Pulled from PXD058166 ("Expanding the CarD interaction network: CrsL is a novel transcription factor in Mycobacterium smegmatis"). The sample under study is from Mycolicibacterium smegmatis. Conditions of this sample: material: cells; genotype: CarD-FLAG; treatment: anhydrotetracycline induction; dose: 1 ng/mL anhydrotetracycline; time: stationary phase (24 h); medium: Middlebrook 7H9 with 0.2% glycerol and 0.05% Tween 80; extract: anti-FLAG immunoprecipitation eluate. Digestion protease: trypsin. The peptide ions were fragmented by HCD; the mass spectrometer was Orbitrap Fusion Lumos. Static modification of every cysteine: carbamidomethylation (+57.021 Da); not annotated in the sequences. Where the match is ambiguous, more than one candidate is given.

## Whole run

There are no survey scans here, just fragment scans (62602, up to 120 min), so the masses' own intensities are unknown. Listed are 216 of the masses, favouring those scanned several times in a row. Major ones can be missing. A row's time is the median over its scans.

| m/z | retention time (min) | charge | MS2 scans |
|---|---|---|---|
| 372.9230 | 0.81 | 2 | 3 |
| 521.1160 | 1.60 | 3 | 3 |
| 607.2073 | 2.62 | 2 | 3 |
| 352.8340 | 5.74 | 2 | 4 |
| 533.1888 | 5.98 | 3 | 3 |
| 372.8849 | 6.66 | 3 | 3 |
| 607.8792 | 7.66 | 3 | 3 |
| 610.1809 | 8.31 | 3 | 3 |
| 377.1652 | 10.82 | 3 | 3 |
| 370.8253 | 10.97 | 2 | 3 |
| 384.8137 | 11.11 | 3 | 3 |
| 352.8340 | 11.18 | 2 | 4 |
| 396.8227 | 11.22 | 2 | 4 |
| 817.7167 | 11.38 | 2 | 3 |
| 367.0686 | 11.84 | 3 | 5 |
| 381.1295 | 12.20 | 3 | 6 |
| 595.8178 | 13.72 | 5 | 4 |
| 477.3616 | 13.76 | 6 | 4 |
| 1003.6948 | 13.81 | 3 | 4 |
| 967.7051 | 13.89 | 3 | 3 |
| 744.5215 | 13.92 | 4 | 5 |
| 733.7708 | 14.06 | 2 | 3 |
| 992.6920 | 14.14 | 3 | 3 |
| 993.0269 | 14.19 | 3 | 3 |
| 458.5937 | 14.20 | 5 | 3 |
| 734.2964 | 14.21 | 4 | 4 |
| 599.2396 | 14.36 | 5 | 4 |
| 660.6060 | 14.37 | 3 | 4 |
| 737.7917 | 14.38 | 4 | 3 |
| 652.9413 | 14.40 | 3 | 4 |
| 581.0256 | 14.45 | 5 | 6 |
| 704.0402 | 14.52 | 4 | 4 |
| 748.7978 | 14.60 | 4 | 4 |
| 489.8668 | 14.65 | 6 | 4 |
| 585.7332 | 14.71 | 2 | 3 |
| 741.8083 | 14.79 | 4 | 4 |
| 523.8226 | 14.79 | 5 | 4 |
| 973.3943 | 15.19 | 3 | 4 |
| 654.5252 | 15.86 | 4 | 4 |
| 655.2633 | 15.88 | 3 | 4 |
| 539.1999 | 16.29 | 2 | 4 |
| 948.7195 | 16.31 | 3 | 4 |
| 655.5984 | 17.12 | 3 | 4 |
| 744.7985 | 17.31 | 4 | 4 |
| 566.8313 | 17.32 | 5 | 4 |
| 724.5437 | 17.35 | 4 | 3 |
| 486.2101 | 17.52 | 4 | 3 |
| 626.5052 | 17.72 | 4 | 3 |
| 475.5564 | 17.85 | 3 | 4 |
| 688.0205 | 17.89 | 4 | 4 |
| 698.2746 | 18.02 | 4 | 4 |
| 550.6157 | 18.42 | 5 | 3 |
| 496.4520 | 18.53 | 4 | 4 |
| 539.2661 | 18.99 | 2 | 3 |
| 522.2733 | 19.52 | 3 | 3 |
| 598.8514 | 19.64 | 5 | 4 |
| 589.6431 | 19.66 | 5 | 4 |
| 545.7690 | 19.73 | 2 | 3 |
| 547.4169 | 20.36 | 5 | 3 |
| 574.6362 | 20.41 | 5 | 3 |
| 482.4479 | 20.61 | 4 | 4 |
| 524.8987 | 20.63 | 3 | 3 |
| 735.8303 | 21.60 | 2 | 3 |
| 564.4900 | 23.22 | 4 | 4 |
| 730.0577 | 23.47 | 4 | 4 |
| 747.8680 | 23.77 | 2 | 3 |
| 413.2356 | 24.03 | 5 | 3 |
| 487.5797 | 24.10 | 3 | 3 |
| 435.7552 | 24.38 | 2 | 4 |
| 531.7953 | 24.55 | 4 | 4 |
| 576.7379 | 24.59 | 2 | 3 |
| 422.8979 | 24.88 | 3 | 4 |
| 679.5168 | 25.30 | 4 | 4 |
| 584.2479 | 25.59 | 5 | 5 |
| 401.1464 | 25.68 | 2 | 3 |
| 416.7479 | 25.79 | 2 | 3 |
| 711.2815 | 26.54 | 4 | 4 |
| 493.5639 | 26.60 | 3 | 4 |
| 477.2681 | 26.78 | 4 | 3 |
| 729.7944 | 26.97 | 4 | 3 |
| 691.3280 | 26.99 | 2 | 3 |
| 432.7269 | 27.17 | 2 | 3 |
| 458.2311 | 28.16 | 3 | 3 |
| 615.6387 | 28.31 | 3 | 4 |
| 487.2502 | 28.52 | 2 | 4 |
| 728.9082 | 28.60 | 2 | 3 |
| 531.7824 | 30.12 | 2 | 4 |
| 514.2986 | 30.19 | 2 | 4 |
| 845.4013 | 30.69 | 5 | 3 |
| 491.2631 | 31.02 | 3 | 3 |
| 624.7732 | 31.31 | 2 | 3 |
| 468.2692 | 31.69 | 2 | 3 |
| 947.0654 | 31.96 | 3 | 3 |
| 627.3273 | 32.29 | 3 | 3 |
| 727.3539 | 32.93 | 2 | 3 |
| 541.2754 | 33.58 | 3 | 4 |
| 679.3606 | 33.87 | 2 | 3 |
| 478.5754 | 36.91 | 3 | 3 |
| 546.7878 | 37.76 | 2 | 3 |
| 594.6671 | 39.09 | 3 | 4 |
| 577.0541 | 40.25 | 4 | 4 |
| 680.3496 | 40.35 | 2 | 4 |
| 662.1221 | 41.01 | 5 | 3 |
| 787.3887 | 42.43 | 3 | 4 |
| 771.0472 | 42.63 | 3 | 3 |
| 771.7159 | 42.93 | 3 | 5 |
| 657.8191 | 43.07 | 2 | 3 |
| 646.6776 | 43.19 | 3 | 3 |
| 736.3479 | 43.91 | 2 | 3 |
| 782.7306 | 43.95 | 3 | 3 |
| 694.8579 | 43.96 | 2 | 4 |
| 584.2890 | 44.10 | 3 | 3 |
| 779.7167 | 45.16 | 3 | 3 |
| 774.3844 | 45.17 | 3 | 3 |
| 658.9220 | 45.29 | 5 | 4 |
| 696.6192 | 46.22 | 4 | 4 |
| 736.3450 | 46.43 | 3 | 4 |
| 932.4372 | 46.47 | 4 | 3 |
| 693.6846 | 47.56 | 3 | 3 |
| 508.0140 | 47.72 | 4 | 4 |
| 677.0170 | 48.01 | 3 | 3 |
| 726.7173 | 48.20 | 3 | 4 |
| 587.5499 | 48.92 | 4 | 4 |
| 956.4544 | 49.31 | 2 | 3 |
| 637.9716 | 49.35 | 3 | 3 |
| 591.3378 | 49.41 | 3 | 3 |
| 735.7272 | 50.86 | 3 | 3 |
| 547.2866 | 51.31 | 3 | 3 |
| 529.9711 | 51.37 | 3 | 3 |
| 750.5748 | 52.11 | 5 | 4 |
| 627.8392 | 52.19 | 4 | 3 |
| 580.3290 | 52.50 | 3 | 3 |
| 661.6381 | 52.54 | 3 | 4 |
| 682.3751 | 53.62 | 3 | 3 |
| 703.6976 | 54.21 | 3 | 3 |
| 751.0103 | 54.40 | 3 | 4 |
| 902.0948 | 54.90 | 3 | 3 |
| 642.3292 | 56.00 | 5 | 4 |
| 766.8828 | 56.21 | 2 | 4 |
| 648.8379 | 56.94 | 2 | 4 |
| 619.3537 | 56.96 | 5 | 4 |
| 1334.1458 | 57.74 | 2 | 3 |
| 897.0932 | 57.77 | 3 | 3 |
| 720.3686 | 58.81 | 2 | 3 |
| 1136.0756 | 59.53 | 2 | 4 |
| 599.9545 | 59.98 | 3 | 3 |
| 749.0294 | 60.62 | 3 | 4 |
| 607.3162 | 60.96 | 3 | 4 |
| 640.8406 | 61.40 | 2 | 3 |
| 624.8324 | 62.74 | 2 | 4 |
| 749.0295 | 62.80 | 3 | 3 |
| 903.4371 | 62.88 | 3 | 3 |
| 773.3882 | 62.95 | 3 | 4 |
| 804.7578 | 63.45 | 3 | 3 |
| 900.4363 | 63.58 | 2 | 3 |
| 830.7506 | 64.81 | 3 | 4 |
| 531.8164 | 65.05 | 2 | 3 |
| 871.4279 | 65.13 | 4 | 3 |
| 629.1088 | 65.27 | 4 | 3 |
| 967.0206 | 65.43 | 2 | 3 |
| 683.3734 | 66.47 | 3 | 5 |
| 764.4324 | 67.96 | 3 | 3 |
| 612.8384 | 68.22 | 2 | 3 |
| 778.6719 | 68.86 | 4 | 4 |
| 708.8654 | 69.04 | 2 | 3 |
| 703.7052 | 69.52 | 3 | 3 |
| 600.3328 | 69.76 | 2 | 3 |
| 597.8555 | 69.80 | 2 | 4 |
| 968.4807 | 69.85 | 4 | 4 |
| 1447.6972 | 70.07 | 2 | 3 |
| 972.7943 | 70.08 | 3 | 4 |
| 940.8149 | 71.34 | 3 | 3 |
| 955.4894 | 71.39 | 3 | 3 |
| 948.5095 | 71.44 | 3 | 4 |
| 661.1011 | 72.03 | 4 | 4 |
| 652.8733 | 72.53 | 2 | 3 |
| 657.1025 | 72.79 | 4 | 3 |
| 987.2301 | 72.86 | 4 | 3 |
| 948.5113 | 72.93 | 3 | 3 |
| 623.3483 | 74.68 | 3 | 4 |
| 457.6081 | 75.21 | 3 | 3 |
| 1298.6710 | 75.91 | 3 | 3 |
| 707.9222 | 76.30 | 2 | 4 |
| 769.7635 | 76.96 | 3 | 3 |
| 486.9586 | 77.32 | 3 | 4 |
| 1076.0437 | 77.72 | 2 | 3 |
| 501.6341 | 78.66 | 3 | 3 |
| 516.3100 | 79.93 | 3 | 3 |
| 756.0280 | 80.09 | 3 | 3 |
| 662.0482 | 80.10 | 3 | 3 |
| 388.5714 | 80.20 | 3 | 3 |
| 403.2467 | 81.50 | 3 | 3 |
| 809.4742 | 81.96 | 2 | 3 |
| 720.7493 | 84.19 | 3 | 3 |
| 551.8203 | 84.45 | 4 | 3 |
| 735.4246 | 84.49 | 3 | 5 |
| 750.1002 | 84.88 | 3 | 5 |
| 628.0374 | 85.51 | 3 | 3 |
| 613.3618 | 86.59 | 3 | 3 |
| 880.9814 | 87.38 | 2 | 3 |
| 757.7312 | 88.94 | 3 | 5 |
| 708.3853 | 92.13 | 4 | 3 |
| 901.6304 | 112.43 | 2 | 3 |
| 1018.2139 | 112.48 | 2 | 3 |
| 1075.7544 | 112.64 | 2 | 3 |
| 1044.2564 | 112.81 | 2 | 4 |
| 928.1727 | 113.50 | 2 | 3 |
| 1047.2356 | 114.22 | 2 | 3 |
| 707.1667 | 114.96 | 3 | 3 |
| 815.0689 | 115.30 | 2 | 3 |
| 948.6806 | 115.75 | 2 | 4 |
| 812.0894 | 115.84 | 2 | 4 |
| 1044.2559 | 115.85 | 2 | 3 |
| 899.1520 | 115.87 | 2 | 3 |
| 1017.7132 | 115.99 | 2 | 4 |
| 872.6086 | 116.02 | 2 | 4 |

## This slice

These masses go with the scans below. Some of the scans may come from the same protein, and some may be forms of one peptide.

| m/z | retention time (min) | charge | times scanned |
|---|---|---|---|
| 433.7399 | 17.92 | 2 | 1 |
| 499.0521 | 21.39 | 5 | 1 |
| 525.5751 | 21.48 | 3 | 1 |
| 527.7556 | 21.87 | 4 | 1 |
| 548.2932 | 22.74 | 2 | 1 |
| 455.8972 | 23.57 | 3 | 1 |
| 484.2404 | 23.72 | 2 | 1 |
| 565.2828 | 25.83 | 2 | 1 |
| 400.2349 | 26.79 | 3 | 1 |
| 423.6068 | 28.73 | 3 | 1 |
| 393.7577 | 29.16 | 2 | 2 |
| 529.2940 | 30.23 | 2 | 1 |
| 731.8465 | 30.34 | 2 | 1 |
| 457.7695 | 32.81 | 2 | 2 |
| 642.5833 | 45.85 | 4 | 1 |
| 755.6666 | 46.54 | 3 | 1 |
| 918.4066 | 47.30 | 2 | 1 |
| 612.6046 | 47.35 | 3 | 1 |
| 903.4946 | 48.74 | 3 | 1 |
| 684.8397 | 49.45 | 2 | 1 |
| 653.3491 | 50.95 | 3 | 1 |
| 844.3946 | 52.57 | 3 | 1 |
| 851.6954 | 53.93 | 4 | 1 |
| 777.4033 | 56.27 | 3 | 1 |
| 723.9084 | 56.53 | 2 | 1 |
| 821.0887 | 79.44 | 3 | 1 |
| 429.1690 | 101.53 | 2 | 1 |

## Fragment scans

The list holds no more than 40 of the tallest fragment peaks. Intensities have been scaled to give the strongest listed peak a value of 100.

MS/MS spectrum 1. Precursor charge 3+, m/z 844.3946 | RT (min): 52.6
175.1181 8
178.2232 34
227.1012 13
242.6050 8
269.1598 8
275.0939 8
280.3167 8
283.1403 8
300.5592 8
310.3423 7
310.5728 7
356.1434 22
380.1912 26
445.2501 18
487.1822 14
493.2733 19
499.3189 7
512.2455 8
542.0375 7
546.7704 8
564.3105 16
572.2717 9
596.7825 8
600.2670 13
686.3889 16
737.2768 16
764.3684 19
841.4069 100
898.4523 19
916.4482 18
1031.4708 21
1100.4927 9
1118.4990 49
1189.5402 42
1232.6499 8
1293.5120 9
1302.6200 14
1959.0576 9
What each peak is: y1+ +R (175.1181), y4+ +QAA (445.2501), y6+ +LQ (686.3889), y8+ +DD (916.4482), y9+ +D (1031.4708), y10+ +S (1118.4990), y11+ +A (1189.5402), y12+ +L (1302.6200), y14++ +PQ (764.3684), y16++ +PG (841.4069), b6+ (737.2768), y10-H2O+ (1100.4927), PE internal (227.1012), GPQ internal (283.1403), PEE internal (356.1434), PGPQ internal (380.1912), PEEM internal (487.1822), PGPQL internal (493.2733), PGPQLA internal (564.3105), PEEML internal (600.2670)
Ranked matches:
1. YSPEEMLPGPQLASDDDLQQAAR | 0.99

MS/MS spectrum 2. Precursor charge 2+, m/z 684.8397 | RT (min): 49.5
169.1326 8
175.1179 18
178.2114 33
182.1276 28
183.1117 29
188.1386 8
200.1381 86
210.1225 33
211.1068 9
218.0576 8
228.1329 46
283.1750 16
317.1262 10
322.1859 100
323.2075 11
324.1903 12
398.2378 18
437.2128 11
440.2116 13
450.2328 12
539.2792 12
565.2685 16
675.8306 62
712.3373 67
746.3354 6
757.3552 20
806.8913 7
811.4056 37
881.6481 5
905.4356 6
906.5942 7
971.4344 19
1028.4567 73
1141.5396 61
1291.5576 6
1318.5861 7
What each peak is: y1+ +R (175.1179), y2+ +F (322.1859), y3+ +D (437.2128), y4+ +Q (565.2685), y5+ +F (712.3373), y6+ +V (811.4056), y7+ +C (971.4344), y8+ +G (1028.4567), y9+ +I (1141.5396), b2+ +QV (228.1329), b4+ +IG (398.2378), b2-H2O+ (210.1225), b2-NH3+ (211.1068), b3-H2O+ (323.2075), b3-NH3+ (324.1903), a2+ (200.1381), precursor-H2O++ (675.8306), GC internal (218.0576), GCV internal (317.1262)
Ranked matches:
1. QVIGCVFQDFR | 0.99

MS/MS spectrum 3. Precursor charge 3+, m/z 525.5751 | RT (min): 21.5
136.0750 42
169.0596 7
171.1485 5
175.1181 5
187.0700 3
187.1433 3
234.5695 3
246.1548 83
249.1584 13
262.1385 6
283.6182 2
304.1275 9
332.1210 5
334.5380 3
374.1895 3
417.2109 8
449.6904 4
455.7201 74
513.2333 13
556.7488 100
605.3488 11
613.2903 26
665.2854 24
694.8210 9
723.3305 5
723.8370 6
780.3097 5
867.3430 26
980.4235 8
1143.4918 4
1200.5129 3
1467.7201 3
What each peak is: y1+ +R (175.1181), y2+ +A (246.1548), y6++ (374.1895), y7++ +Y (455.7201), y8++ +D (513.2333), y9++ +S (556.7488), y10++ +I (613.2903), y11++ +Y (694.8210), y12++ +G (723.3305), b2+ +EG (187.0700), b2-H2O+ (169.0596), b3-H2O+ (332.1210), immonium Y (136.0750), y12++ iso1 (723.8370)
Ranked matches:
1. EGYISDYRTEDAR | 0.99

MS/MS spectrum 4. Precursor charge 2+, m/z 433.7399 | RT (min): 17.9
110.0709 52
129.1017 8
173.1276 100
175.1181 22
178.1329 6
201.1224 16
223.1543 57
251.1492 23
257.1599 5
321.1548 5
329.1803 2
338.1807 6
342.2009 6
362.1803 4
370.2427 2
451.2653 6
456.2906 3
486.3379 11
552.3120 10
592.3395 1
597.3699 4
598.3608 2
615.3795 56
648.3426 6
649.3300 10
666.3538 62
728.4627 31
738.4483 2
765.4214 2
What each peak is: y1+ +R (175.1181), y2+ +Y (338.1807), y3+ +L (451.2653), y4+ +T (552.3120), y5+ +N (666.3538), y6+ +V (765.4214), b2+ +TV (201.1224), y2-NH3+ (321.1548), y5-H2O+ (648.3426), y5-NH3+ (649.3300), a2+ (173.1276), NTL internal (329.1803)
Ranked matches:
1. TVNTLYR | 0.99
Further peaks fit a co-eluting peptide: HIEVIVR/2 at m/z 433.27, with b2+ (251.1492), y4+ (486.3379), b5+ (592.3395), y5+ (615.3795), y6+ (728.4627)

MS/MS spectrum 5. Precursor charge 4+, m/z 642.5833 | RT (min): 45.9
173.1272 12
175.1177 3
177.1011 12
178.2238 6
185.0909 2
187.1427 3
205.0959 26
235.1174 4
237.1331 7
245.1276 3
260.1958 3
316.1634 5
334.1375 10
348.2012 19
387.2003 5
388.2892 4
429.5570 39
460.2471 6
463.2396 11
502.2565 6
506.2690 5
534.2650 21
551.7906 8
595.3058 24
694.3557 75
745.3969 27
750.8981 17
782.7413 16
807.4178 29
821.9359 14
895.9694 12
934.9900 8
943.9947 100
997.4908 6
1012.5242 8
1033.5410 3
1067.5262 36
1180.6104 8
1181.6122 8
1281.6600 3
What each peak is: y1+ +R (175.1177), y4+ +PTS (460.2471), y8++ (502.2565), y9++ +V (551.7906), y10++ +S (595.3058), y11+++ +P (429.5570), y12++ +T (694.3557), y13++ +I (750.8981), y15++ +AA (821.9359), y17++ +PF (943.9947), y18++ +H (1012.5242), y20+++ +PL (745.3969), y22+++ +GE (807.4178), b2+ +FG (205.0959), b3+ +E (334.1375), b10+ (1067.5262), b10++ (534.2650), b11+ +I (1180.6104), b12+ +T (1281.6600), y17-H2O++ (934.9900), a2+ (177.1011), PS internal (185.0909), HP internal (235.1174), PF internal (245.1276), PFA internal (316.1634), PLH internal (348.2012), PFAA internal (387.2003), b11+ iso1 (1181.6122)
Ranked matches:
1. FGEPLHPFAAITPSVCNLRPTSR | 0.99

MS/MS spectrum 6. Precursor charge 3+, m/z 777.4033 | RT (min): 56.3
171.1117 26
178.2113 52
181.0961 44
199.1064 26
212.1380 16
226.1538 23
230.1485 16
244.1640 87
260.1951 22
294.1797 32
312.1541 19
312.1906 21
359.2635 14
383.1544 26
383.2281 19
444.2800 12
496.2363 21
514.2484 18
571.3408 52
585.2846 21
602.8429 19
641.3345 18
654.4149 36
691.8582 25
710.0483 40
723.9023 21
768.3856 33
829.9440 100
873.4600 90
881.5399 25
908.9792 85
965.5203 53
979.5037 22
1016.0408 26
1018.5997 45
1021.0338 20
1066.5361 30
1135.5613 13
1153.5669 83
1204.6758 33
What each peak is: y2+ +PK (244.1640), y4+ +SL (444.2800), y6+ +PL (654.4149), y8+ +VQ (881.5399), y9+ +H (1018.5997), y10+ +W (1204.6758), y10++ (602.8429), y12++ +LE (723.9023), y14++ +PD (829.9440), y15++ +S (873.4600), y16++ +A (908.9792), y17++ +L (965.5203), y18++ +T (1016.0408), y19+++ +P (710.0483), b5+ (514.2484), b6+ +A (585.2846), y2-H2O+ (226.1538), y7-NH3++ (383.2281), b4-H2O+ (383.1544), b5-H2O+ (496.2363), PT-CO internal (171.1117), PT-H2O internal (181.0961), PT internal (199.1064), PTL-H2O internal (294.1797), PTL internal (312.1906)
Ranked matches:
1. SDPTLASPDLEWHVQPLSLPK | 0.99

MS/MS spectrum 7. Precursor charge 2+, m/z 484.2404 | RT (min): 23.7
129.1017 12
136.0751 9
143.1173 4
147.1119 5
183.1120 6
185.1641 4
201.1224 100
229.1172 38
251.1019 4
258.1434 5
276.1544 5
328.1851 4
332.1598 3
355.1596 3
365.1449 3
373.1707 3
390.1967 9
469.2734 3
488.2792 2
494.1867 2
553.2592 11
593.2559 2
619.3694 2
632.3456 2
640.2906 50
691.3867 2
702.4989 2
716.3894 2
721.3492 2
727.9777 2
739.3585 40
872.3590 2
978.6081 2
What each peak is: y1+ +K (147.1119), y2+ +E (276.1544), y3+ +N (390.1967), y4+ +Y (553.2592), y5+ +S (640.2906), y6+ +V (739.3585), b2+ +DL (229.1172), b3+ +V (328.1851), y1-H2O+ (129.1017), y2-H2O+ (258.1434), y3-NH3+ (373.1707), y6-H2O+ (721.3492), a2+ (201.1224), SY internal (251.1019), SYN internal (365.1449), SYNE internal (494.1867), immonium Y (136.0751)
Ranked matches:
1. DLVSYNEK | 0.99

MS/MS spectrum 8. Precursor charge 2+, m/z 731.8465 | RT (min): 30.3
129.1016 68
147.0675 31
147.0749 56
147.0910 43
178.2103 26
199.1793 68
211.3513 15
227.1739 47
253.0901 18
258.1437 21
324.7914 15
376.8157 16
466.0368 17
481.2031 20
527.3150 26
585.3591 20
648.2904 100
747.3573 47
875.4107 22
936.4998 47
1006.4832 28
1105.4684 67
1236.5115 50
What each peak is: y5+ (648.2904), y6+ +V (747.3573), y7+ +Q (875.4107), y9+ +DD (1105.4684), y10+ +M (1236.5115), b2+ +LL (227.1739), a2+ (199.1793)
Ranked matches:
1. LLMDDQVSEEQR | 0.90

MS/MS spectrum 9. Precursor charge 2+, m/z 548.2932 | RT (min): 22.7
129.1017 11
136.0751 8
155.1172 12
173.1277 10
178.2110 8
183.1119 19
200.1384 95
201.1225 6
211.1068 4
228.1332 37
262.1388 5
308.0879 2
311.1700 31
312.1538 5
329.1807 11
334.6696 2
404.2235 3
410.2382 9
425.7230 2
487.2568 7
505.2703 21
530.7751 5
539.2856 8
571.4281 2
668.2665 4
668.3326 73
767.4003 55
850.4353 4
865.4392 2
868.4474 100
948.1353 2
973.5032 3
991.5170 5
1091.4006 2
What each peak is: y3+ +QTR (404.2235), y4+ +T (505.2703), y5+ +Y (668.3326), y5++ (334.6696), y6+ +V (767.4003), y7+ +T (868.4474), b2+ +NL (228.1332), b3+ +T (329.1807), y4-H2O+ (487.2568), y7-H2O+ (850.4353), y7-H2O++ (425.7230), b2-NH3+ (211.1068), b3-H2O+ (311.1700), b3-NH3+ (312.1538), b4-H2O+ (410.2382), a2+ (200.1384), precursor-H2O++ (539.2856), TV-CO internal (173.1277), TV-H2O internal (183.1119), TV internal (201.1225), immonium Y (136.0751)
Ranked matches:
1. NLTVYTQTR | 0.99

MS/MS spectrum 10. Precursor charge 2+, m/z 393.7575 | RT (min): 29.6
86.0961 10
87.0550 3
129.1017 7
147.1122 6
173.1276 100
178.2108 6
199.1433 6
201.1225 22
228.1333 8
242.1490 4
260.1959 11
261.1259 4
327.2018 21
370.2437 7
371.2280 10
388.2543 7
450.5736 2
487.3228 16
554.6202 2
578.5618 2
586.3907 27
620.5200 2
What each peak is: y1+ +K (147.1122), y2+ +L (260.1959), y3+ +Q (388.2543), y4+ +V (487.3228), y5+ +V (586.3907), b2+ +SL (201.1225), y1-H2O+ (129.1017), y3-H2O+ (370.2437), y3-NH3+ (371.2280), a2+ (173.1276), VV internal (199.1433), VQ internal (228.1333), QL internal (242.1490), VVQ internal (327.2018), immonium L/I (86.0961)
Ranked matches:
1. SLVVQLK | 0.99

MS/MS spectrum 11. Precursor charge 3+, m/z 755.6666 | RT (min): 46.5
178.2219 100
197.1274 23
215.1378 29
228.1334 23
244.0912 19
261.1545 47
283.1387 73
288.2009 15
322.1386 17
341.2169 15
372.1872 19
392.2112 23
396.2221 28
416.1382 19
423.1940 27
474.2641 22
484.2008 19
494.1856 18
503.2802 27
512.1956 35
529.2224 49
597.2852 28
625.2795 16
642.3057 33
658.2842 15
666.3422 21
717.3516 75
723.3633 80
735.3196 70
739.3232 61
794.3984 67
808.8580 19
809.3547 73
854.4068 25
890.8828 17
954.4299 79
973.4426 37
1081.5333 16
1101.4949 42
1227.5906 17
What each peak is: y2+ +IR (288.2009), y4+ +GE (474.2641), y7+ +GAD (717.3516), y8+ +H (854.4068), y14++ (735.3196), y15++ +F (808.8580), a2+ (215.1378)
Ranked matches:
1. ELENYFGGADEWHGADGEIR | 0.90
Further peaks fit a co-eluting peptide: SAYPGQITSNM(+15.99)FCAGYLEGGK/3 at m/z 756.34, with y3+ (261.1545), b3+ (322.1386), y5+ (503.2802), y6+ (666.3422), y7+ (723.3633), y8+ (794.3984), y9+ (954.4299), y10+ (1101.4949)

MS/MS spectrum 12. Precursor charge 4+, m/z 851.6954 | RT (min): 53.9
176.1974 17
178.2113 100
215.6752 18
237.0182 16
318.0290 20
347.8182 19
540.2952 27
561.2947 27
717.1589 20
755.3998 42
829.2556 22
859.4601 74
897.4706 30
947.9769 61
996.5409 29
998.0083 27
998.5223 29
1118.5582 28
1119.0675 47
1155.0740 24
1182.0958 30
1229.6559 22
What each peak is: y5+ (561.2947), y8+ +GQI (859.4601), y19++ (947.9769), y23++ (1118.5582), b8+ (897.4706), b9+ +V (996.5409), b15++ (755.3998), b10-H2O++ (540.2952), y23++ iso1 (1119.0675)
Ranked matches:
1. LIREQADAVTAGGQVAESAGHIGELAGQITDAVR | 0.60
2. anything else | 0.40

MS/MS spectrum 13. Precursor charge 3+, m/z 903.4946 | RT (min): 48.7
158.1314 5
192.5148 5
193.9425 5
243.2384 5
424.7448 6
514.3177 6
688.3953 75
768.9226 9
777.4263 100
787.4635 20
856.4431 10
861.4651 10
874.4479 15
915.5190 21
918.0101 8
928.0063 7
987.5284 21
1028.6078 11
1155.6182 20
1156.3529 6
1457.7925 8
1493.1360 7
What each peak is: y6+ (688.3953), y7+ +V (787.4635), y8+ +Q (915.5190), y9+ +L (1028.6078), y14++ (777.4263), y16++ +PA (861.4651), y17++ +L (918.0101), b8+ (874.4479), b9+ +L (987.5284), b11+ +PA (1155.6182), b8-H2O+ (856.4431)
Ranked matches:
1. LKEDSTTVLPAPPTTELQVPTTTLR | 0.90

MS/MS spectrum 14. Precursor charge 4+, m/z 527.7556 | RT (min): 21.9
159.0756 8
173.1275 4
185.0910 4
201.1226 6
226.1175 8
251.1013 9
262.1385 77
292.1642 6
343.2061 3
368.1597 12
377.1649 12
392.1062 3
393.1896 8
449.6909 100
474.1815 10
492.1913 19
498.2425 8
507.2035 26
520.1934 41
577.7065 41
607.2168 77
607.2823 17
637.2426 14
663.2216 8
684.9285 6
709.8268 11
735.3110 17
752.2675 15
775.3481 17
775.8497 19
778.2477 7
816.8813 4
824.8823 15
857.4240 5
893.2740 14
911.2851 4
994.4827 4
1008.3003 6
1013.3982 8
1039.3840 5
What each peak is: y3+ +SMR (393.1896), y5+ +VD (607.2823), y7+ +HI (857.4240), y8+ +H (994.4827), y12++ (709.8268), y13++ +M (775.3481), y14++ +V (824.8823), b2+ +TG (159.0756), y13++ iso1 (775.8497)
Ranked matches:
1. TGTTVVMATHDHHIVDSMR | 0.90

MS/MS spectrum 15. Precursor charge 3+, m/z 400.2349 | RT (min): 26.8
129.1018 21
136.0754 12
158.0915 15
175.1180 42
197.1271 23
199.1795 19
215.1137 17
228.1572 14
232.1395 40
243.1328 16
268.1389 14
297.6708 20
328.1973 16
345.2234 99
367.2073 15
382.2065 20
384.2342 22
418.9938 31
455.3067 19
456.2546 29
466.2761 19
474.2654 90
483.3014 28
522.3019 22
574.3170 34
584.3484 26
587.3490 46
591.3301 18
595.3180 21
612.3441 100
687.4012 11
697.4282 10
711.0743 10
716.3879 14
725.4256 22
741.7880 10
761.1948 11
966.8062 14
What each peak is: y1+ +R (175.1180), y2+ +G (232.1395), y3+ +L (345.2234), y4+ +E (474.2654), y5+ +L (587.3490), y6+ +E (716.3879), b3+ +QRV (384.2342), b4+ +V (483.3014), b5+ +E (612.3441), b6+ +L (725.4256), y1-NH3+ (158.0915), y2-NH3+ (215.1137), y3-NH3+ (328.1973), y4-H2O+ (456.2546), b2-NH3+ (268.1389), b3-NH3+ (367.2073), b4-NH3+ (466.2761), b5-NH3+ (595.3180), b5-H2O++ (297.6708), a4+ (455.3067), a5+ (584.3484), a6+ (697.4282), EL internal (243.1328)
Ranked matches:
1. QRVVELELGR | 0.99

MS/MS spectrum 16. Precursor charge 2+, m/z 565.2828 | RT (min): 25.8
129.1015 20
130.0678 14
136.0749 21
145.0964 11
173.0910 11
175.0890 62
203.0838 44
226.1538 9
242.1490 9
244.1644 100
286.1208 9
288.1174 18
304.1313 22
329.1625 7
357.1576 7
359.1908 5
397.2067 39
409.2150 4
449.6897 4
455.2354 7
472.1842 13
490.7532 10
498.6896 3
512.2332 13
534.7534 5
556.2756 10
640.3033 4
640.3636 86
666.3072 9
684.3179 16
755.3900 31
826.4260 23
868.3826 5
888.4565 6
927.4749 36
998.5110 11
What each peak is: y2+ +PK (244.1644), y3+ +D (359.1908), y6+ +PLA (640.3636), y7+ +D (755.3900), y8+ +A (826.4260), y9+ +T (927.4749), y10+ +A (998.5110), b2+ +MA (203.0838), b3+ +T (304.1313), y1-H2O+ (129.1015), y2-H2O+ (226.1538), y9-H2O++ (455.2354), y10-H2O++ (490.7532), b3-H2O+ (286.1208), b4-H2O+ (357.1576), b5-H2O+ (472.1842), b9-H2O+ (868.3826), a2+ (175.0890), precursor-H2O++ (556.2756), AT-CO internal (145.0964), AT internal (173.0910), TAD internal (288.1174), ADPL internal (397.2067)
Ranked matches:
1. MATADPLADPK | 0.99

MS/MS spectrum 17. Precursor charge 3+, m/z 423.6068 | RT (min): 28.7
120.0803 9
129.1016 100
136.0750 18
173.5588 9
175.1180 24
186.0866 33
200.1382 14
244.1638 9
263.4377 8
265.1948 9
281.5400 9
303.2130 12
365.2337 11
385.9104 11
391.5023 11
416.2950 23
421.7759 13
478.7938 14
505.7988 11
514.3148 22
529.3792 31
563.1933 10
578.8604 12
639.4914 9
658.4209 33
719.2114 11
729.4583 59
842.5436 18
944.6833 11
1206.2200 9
What each peak is: y1+ +R (175.1180), y2+ +K (303.2130), y3+ +L (416.2950), y4+ +I (529.3792), y4++ (265.1948), y5+ +E (658.4209), y6+ +A (729.4583), y6++ (365.2337), y7+ +I (842.5436), y7++ (421.7759), y8++ +N (478.7938), y9++ +A (514.3148), y10+++ +K (385.9104), y3-NH3++ (200.1382), y9-NH3++ (505.7988), AN internal (186.0866)
Ranked matches:
1. LKANIAEILKR | 0.99

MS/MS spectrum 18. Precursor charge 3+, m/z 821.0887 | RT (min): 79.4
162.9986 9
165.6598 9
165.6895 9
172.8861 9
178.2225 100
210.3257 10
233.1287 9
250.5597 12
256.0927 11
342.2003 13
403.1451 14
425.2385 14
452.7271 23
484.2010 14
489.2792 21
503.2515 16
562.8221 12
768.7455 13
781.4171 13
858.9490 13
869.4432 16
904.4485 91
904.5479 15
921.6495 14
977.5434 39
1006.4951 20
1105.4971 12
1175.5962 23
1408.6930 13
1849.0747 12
What each peak is: y7+ (904.4485), y7++ (452.7271), y8++ +T (503.2515), y10+ +GI (1175.5962), b3+ +ILD (342.2003), b8+ (869.4432)
Ranked matches:
1. ILDAWQAAAAQFGITPIEEFNR | 0.60
2. anything else | 0.40

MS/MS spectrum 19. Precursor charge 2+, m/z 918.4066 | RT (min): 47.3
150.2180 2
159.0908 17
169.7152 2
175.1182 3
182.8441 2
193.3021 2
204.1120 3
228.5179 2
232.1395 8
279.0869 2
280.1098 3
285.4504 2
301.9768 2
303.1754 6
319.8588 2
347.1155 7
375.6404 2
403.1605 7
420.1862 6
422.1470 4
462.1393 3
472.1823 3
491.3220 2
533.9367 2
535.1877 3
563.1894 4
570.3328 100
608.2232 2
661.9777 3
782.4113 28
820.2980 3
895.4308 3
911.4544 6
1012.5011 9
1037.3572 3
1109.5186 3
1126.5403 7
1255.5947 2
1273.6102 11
What each peak is: y1+ +R (175.1182), y2+ +G (232.1395), y3+ +A (303.1754), y6+ +PGL (570.3328), y8+ +PD (782.4113), y9+ +E (911.4544), y10+ +T (1012.5011), y11+ +N (1126.5403), y12+ +F (1273.6102), b3+ +TDW (403.1605), b4+ +C (563.1894), y11-NH3+ (1109.5186), y12-H2O+ (1255.5947), b8-NH3+ (1037.3572), WC internal (347.1155), CFN internal (422.1470), DWC internal (462.1393), WCFN internal (608.2232), immonium W (159.0908)
Ranked matches:
1. TDWCFNTEPDPGLAGR | 0.99

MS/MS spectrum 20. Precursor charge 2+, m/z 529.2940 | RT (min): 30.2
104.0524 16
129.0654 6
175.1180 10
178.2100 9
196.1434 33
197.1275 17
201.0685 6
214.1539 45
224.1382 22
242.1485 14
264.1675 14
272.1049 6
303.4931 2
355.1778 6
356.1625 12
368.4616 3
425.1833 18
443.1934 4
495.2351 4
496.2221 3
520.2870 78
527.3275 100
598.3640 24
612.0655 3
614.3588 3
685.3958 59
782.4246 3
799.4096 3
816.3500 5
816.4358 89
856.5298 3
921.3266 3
What each peak is: y1+ +R (175.1180), y5+ (527.3275), y5++ (264.1675), y6+ +A (598.3640), y7+ +S (685.3958), y8+ +M (816.4358), b2+ +QI (242.1485), y8-NH3+ (799.4096), b2-H2O+ (224.1382), b3-H2O+ (355.1778), b3-NH3+ (356.1625), b4-NH3+ (443.1934), a2+ (214.1539), precursor-H2O++ (520.2870), immonium M (104.0524)
Ranked matches:
1. QIMSAPALAR | 0.99

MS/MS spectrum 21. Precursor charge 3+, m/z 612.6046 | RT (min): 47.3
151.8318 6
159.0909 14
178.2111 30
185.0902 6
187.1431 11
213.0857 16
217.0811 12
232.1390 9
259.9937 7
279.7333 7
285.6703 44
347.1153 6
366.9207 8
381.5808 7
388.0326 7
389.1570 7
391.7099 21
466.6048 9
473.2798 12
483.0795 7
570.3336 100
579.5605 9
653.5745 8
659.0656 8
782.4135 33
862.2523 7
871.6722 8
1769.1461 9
Same neutral mass as scan 19, at another charge and at about the same time. Recurring here: scan 19's y2+, y6+ and y8+.
What each peak is: y2+ +GR (232.1390), y5+ +GLA (473.2798), y6+ +P (570.3336), y6++ (285.6703), y8+ +PD (782.4135), y8++ (391.7099), b2+ +TD (217.0811), PD-CO internal (185.0902), PD internal (213.0857), WC internal (347.1153), immonium W (159.0909)
Ranked matches:
1. TDWCFNTEPDPGLAGR | 0.90

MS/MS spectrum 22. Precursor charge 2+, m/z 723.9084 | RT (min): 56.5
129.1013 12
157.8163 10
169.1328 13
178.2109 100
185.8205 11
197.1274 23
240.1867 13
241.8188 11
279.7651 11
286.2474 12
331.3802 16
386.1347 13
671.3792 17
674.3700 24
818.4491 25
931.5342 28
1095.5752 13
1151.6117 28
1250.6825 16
What each peak is: y6+ (671.3792), y7+ +F (818.4491), y8+ +L (931.5342), y10+ +GY (1151.6117), y11+ +V (1250.6825), y12++ +P (674.3700), b2+ +VP (197.1274), a2+ (169.1328)
Ranked matches:
1. VPVGYLFTIANPR | 0.99

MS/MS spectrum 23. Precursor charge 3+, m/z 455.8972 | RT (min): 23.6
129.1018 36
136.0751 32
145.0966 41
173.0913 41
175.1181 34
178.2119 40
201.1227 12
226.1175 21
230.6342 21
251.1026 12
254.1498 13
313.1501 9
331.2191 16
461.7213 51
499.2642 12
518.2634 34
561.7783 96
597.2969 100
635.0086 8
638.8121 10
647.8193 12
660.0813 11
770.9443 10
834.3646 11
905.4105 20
What each peak is: y1+ +R (175.1181), y2+ +R (331.2191), y3++ +E (230.6342), y7++ (461.7213), y8++ +I (518.2634), y9++ +S (561.7783), y10++ +A (597.2969), y11++ +T (647.8193), b2+ +AT (173.0913), y6-NH3+ (834.3646), y7-NH3+ (905.4105), y11-H2O++ (638.8121), b3-H2O+ (226.1175), b4-H2O+ (313.1501), a2+ (145.0966), SI internal (201.1227)
Ranked matches:
1. ATASIAEFDERR | 0.99

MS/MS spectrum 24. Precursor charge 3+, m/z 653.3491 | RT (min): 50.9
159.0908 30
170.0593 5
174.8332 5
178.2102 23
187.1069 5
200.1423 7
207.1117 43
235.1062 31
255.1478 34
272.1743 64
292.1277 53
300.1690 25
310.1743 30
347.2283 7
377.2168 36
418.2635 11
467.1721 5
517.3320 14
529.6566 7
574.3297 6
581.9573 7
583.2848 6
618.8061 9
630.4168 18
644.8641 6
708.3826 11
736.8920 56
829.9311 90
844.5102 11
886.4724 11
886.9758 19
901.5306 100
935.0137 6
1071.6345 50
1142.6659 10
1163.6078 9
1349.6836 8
What each peak is: y2+ +YK (310.1743), y13++ (708.3826), y14++ +G (736.8920), y15++ +W (829.9311), y16++ +L (886.4724), b2+ +WL (300.1690), a2+ (272.1743), immonium W (159.0908), y16++ iso1 (886.9758)
Ranked matches:
1. WLWGGPDRPGQTLAIYK | 0.90
Further peaks fit a co-eluting peptide: YAGIGDVIVATVK/2 at m/z 653.37, with b2+ (235.1062), b3+ (292.1277), y3+ (347.2283), y4+ (418.2635), y5+ (517.3320), y6+ (630.4168), y8+ (844.5102), y9+ (901.5306), y11+ (1071.6345), y12+ (1142.6659)

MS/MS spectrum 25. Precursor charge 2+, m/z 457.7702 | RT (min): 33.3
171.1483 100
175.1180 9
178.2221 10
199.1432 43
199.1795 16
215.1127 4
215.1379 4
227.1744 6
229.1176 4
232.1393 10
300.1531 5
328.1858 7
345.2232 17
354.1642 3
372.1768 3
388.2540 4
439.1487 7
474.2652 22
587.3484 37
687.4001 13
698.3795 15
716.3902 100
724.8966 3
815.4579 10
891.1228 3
Against scan 15, this peptide measures about 284.16 Da lighter. Recurring here: scan 15's y1+, y2+, y3+, y4+, y5+ and y6+. Moved by the same mass: that scan's b4+ to 199.1432 (b2+ here), b5+ to 328.1858 (b3+ here).
What each peak is: y1+ +R (175.1180), y2+ +G (232.1393), y3+ +L (345.2232), y4+ +E (474.2652), y5+ +L (587.3484), y6+ +E (716.3902), y7+ +V (815.4579), b2+ +VV (199.1432), b3+ +E (328.1858), y2-NH3+ (215.1127), y6-H2O+ (698.3795), a2+ (171.1483), VE internal (229.1176), ELG internal (300.1531), ELE-H2O internal (354.1642), ELE internal (372.1768)
Ranked matches:
1. VVELELGR | 0.99

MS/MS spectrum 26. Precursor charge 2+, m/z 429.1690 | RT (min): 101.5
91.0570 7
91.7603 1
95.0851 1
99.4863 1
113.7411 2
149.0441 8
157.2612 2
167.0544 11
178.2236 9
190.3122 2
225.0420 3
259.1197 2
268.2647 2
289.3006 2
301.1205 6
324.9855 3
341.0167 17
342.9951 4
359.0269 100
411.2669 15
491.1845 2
What each peak is: no ion series assigned
Ranked matches: no peptide assigned

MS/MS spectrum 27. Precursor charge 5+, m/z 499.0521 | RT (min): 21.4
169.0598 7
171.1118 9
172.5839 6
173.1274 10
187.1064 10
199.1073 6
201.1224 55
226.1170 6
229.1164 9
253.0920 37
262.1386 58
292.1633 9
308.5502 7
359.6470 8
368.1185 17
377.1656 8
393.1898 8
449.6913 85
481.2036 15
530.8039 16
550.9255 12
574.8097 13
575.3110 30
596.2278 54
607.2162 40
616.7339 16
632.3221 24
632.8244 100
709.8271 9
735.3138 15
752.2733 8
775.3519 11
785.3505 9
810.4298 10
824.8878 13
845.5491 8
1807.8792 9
Relative to scan 14, the neutral mass is about 383.23 Da heavier. The peaks in common include that scan's y3+, y12++, y13++ and y14++.
What each peak is: y3+ +SMR (393.1898), y12++ (709.8271), y13++ +M (775.3519), y14++ +V (824.8878)
Ranked matches:
1. INRTGTTVVMATHDHHIVDSMR | 0.60
2. anything else | 0.40

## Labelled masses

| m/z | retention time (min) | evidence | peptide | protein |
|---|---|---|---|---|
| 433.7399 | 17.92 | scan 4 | TVNTLYR | Glucose-methanol-choline oxidoreductase:FAD dependentoxidoreductase:GMC oxidoreductase (I7FM11) |
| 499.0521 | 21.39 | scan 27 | INRTGTTVVMATHDHHIVDSMR (uncertain) | ftsE, if the peptide is right |
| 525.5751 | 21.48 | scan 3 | EGYISDYRTEDAR | rpsH |
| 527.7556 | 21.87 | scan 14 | TGTTVVMATHDHHIVDSMR | ftsE |
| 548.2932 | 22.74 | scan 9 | NLTVYTQTR | Glucose-methanol-choline oxidoreductase:FAD dependentoxidoreductase:GMC oxidoreductase (I7FM11) |
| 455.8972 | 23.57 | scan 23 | ATASIAEFDERR | DUF4229 domain-containing protein (I7G2T6) |
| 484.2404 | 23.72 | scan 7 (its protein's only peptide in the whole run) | DLVSYNEK | glgX (rests on one peptide) |
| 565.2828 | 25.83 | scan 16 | MATADPLADPK | Glucose-methanol-choline oxidoreductase:FAD dependentoxidoreductase:GMC oxidoreductase (I7FM11) |
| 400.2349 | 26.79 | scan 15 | QRVVELELGR | ftsE |
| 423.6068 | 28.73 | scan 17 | LKANIAEILKR | rpsH |
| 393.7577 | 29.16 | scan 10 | SLVVQLK | rpsH |
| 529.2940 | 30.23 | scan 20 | QIMSAPALAR | Glucose-methanol-choline oxidoreductase:FAD dependentoxidoreductase:GMC oxidoreductase (I7FM11) |
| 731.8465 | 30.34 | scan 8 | LLMDDQVSEEQR | Glucose-methanol-choline oxidoreductase:FAD dependentoxidoreductase:GMC oxidoreductase (I7FM11) |
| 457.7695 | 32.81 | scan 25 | VVELELGR | ftsE |
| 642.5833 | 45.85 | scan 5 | FGEPLHPFAAITPSVCNLRPTSR | Glucose-methanol-choline oxidoreductase:FAD dependentoxidoreductase:GMC oxidoreductase (I7FM11) |
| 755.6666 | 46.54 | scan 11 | ELENYFGGADEWHGADGEIR | Glucose-methanol-choline oxidoreductase:FAD dependentoxidoreductase:GMC oxidoreductase (I7FM11) |
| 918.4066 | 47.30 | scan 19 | TDWCFNTEPDPGLAGR | Glucose-methanol-choline oxidoreductase:FAD dependentoxidoreductase:GMC oxidoreductase (I7FM11) |
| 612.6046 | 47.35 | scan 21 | TDWCFNTEPDPGLAGR | Glucose-methanol-choline oxidoreductase:FAD dependentoxidoreductase:GMC oxidoreductase (I7FM11) |
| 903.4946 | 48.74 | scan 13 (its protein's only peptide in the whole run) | LKEDSTTVLPAPPTTELQVPTTTLR | DUF7937 domain-containing protein (A0QRP3) (rests on one peptide) |
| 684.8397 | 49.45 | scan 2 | QVIGCVFQDFR | ftsE |
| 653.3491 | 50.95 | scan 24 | WLWGGPDRPGQTLAIYK | Glucose-methanol-choline oxidoreductase:FAD dependentoxidoreductase:GMC oxidoreductase (I7FM11) |
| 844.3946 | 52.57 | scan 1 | YSPEEMLPGPQLASDDDLQQAAR | Glucose-methanol-choline oxidoreductase:FAD dependentoxidoreductase:GMC oxidoreductase (I7FM11) |
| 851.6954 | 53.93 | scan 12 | LIREQADAVTAGGQVAESAGHIGELAGQITDAVR (uncertain) | Uncharacterized protein (A0R5K9), if the peptide is right |
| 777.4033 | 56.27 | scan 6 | SDPTLASPDLEWHVQPLSLPK | Glucose-methanol-choline oxidoreductase:FAD dependentoxidoreductase:GMC oxidoreductase (I7FM11) |
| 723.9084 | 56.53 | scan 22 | VPVGYLFTIANPR | Glucose-methanol-choline oxidoreductase:FAD dependentoxidoreductase:GMC oxidoreductase (I7FM11) |
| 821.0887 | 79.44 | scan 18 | ILDAWQAAAAQFGITPIEEFNR (uncertain) | Glucose-methanol-choline oxidoreductase:FAD dependentoxidoreductase:GMC oxidoreductase (I7FM11), if the peptide is right |
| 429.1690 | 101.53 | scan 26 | unlabelled | - |

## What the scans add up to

- Scans 1, 4, 5, 6, 8, 9, 11, 16, 19, 20, 21, 22 and 24: 12 peptides of Glucose-methanol-choline oxidoreductase:FAD dependentoxidoreductase:GMC oxidoreductase (MSMEI_3295, I7FM11). These scans cover residues 46-74, 115-151, 216-224, 228-239, 329-335, 368-411, 416-426 and 450-482 of its 558 residues. Scan 18 may belong here too.
- Scans 2, 14, 15 and 25: 4 peptides of Cell division ATP-binding protein FtsE (ftsE, A0QU61). These scans cover residues 80-90 and 187-215 of its 229 residues. Scan 27 may belong here too.
- Scans 3, 10 and 17: 3 peptides of Small ribosomal subunit protein uS8 (rpsH, A0QSG3). These scans cover residues 32-55 and 59-65 of its 132 residues.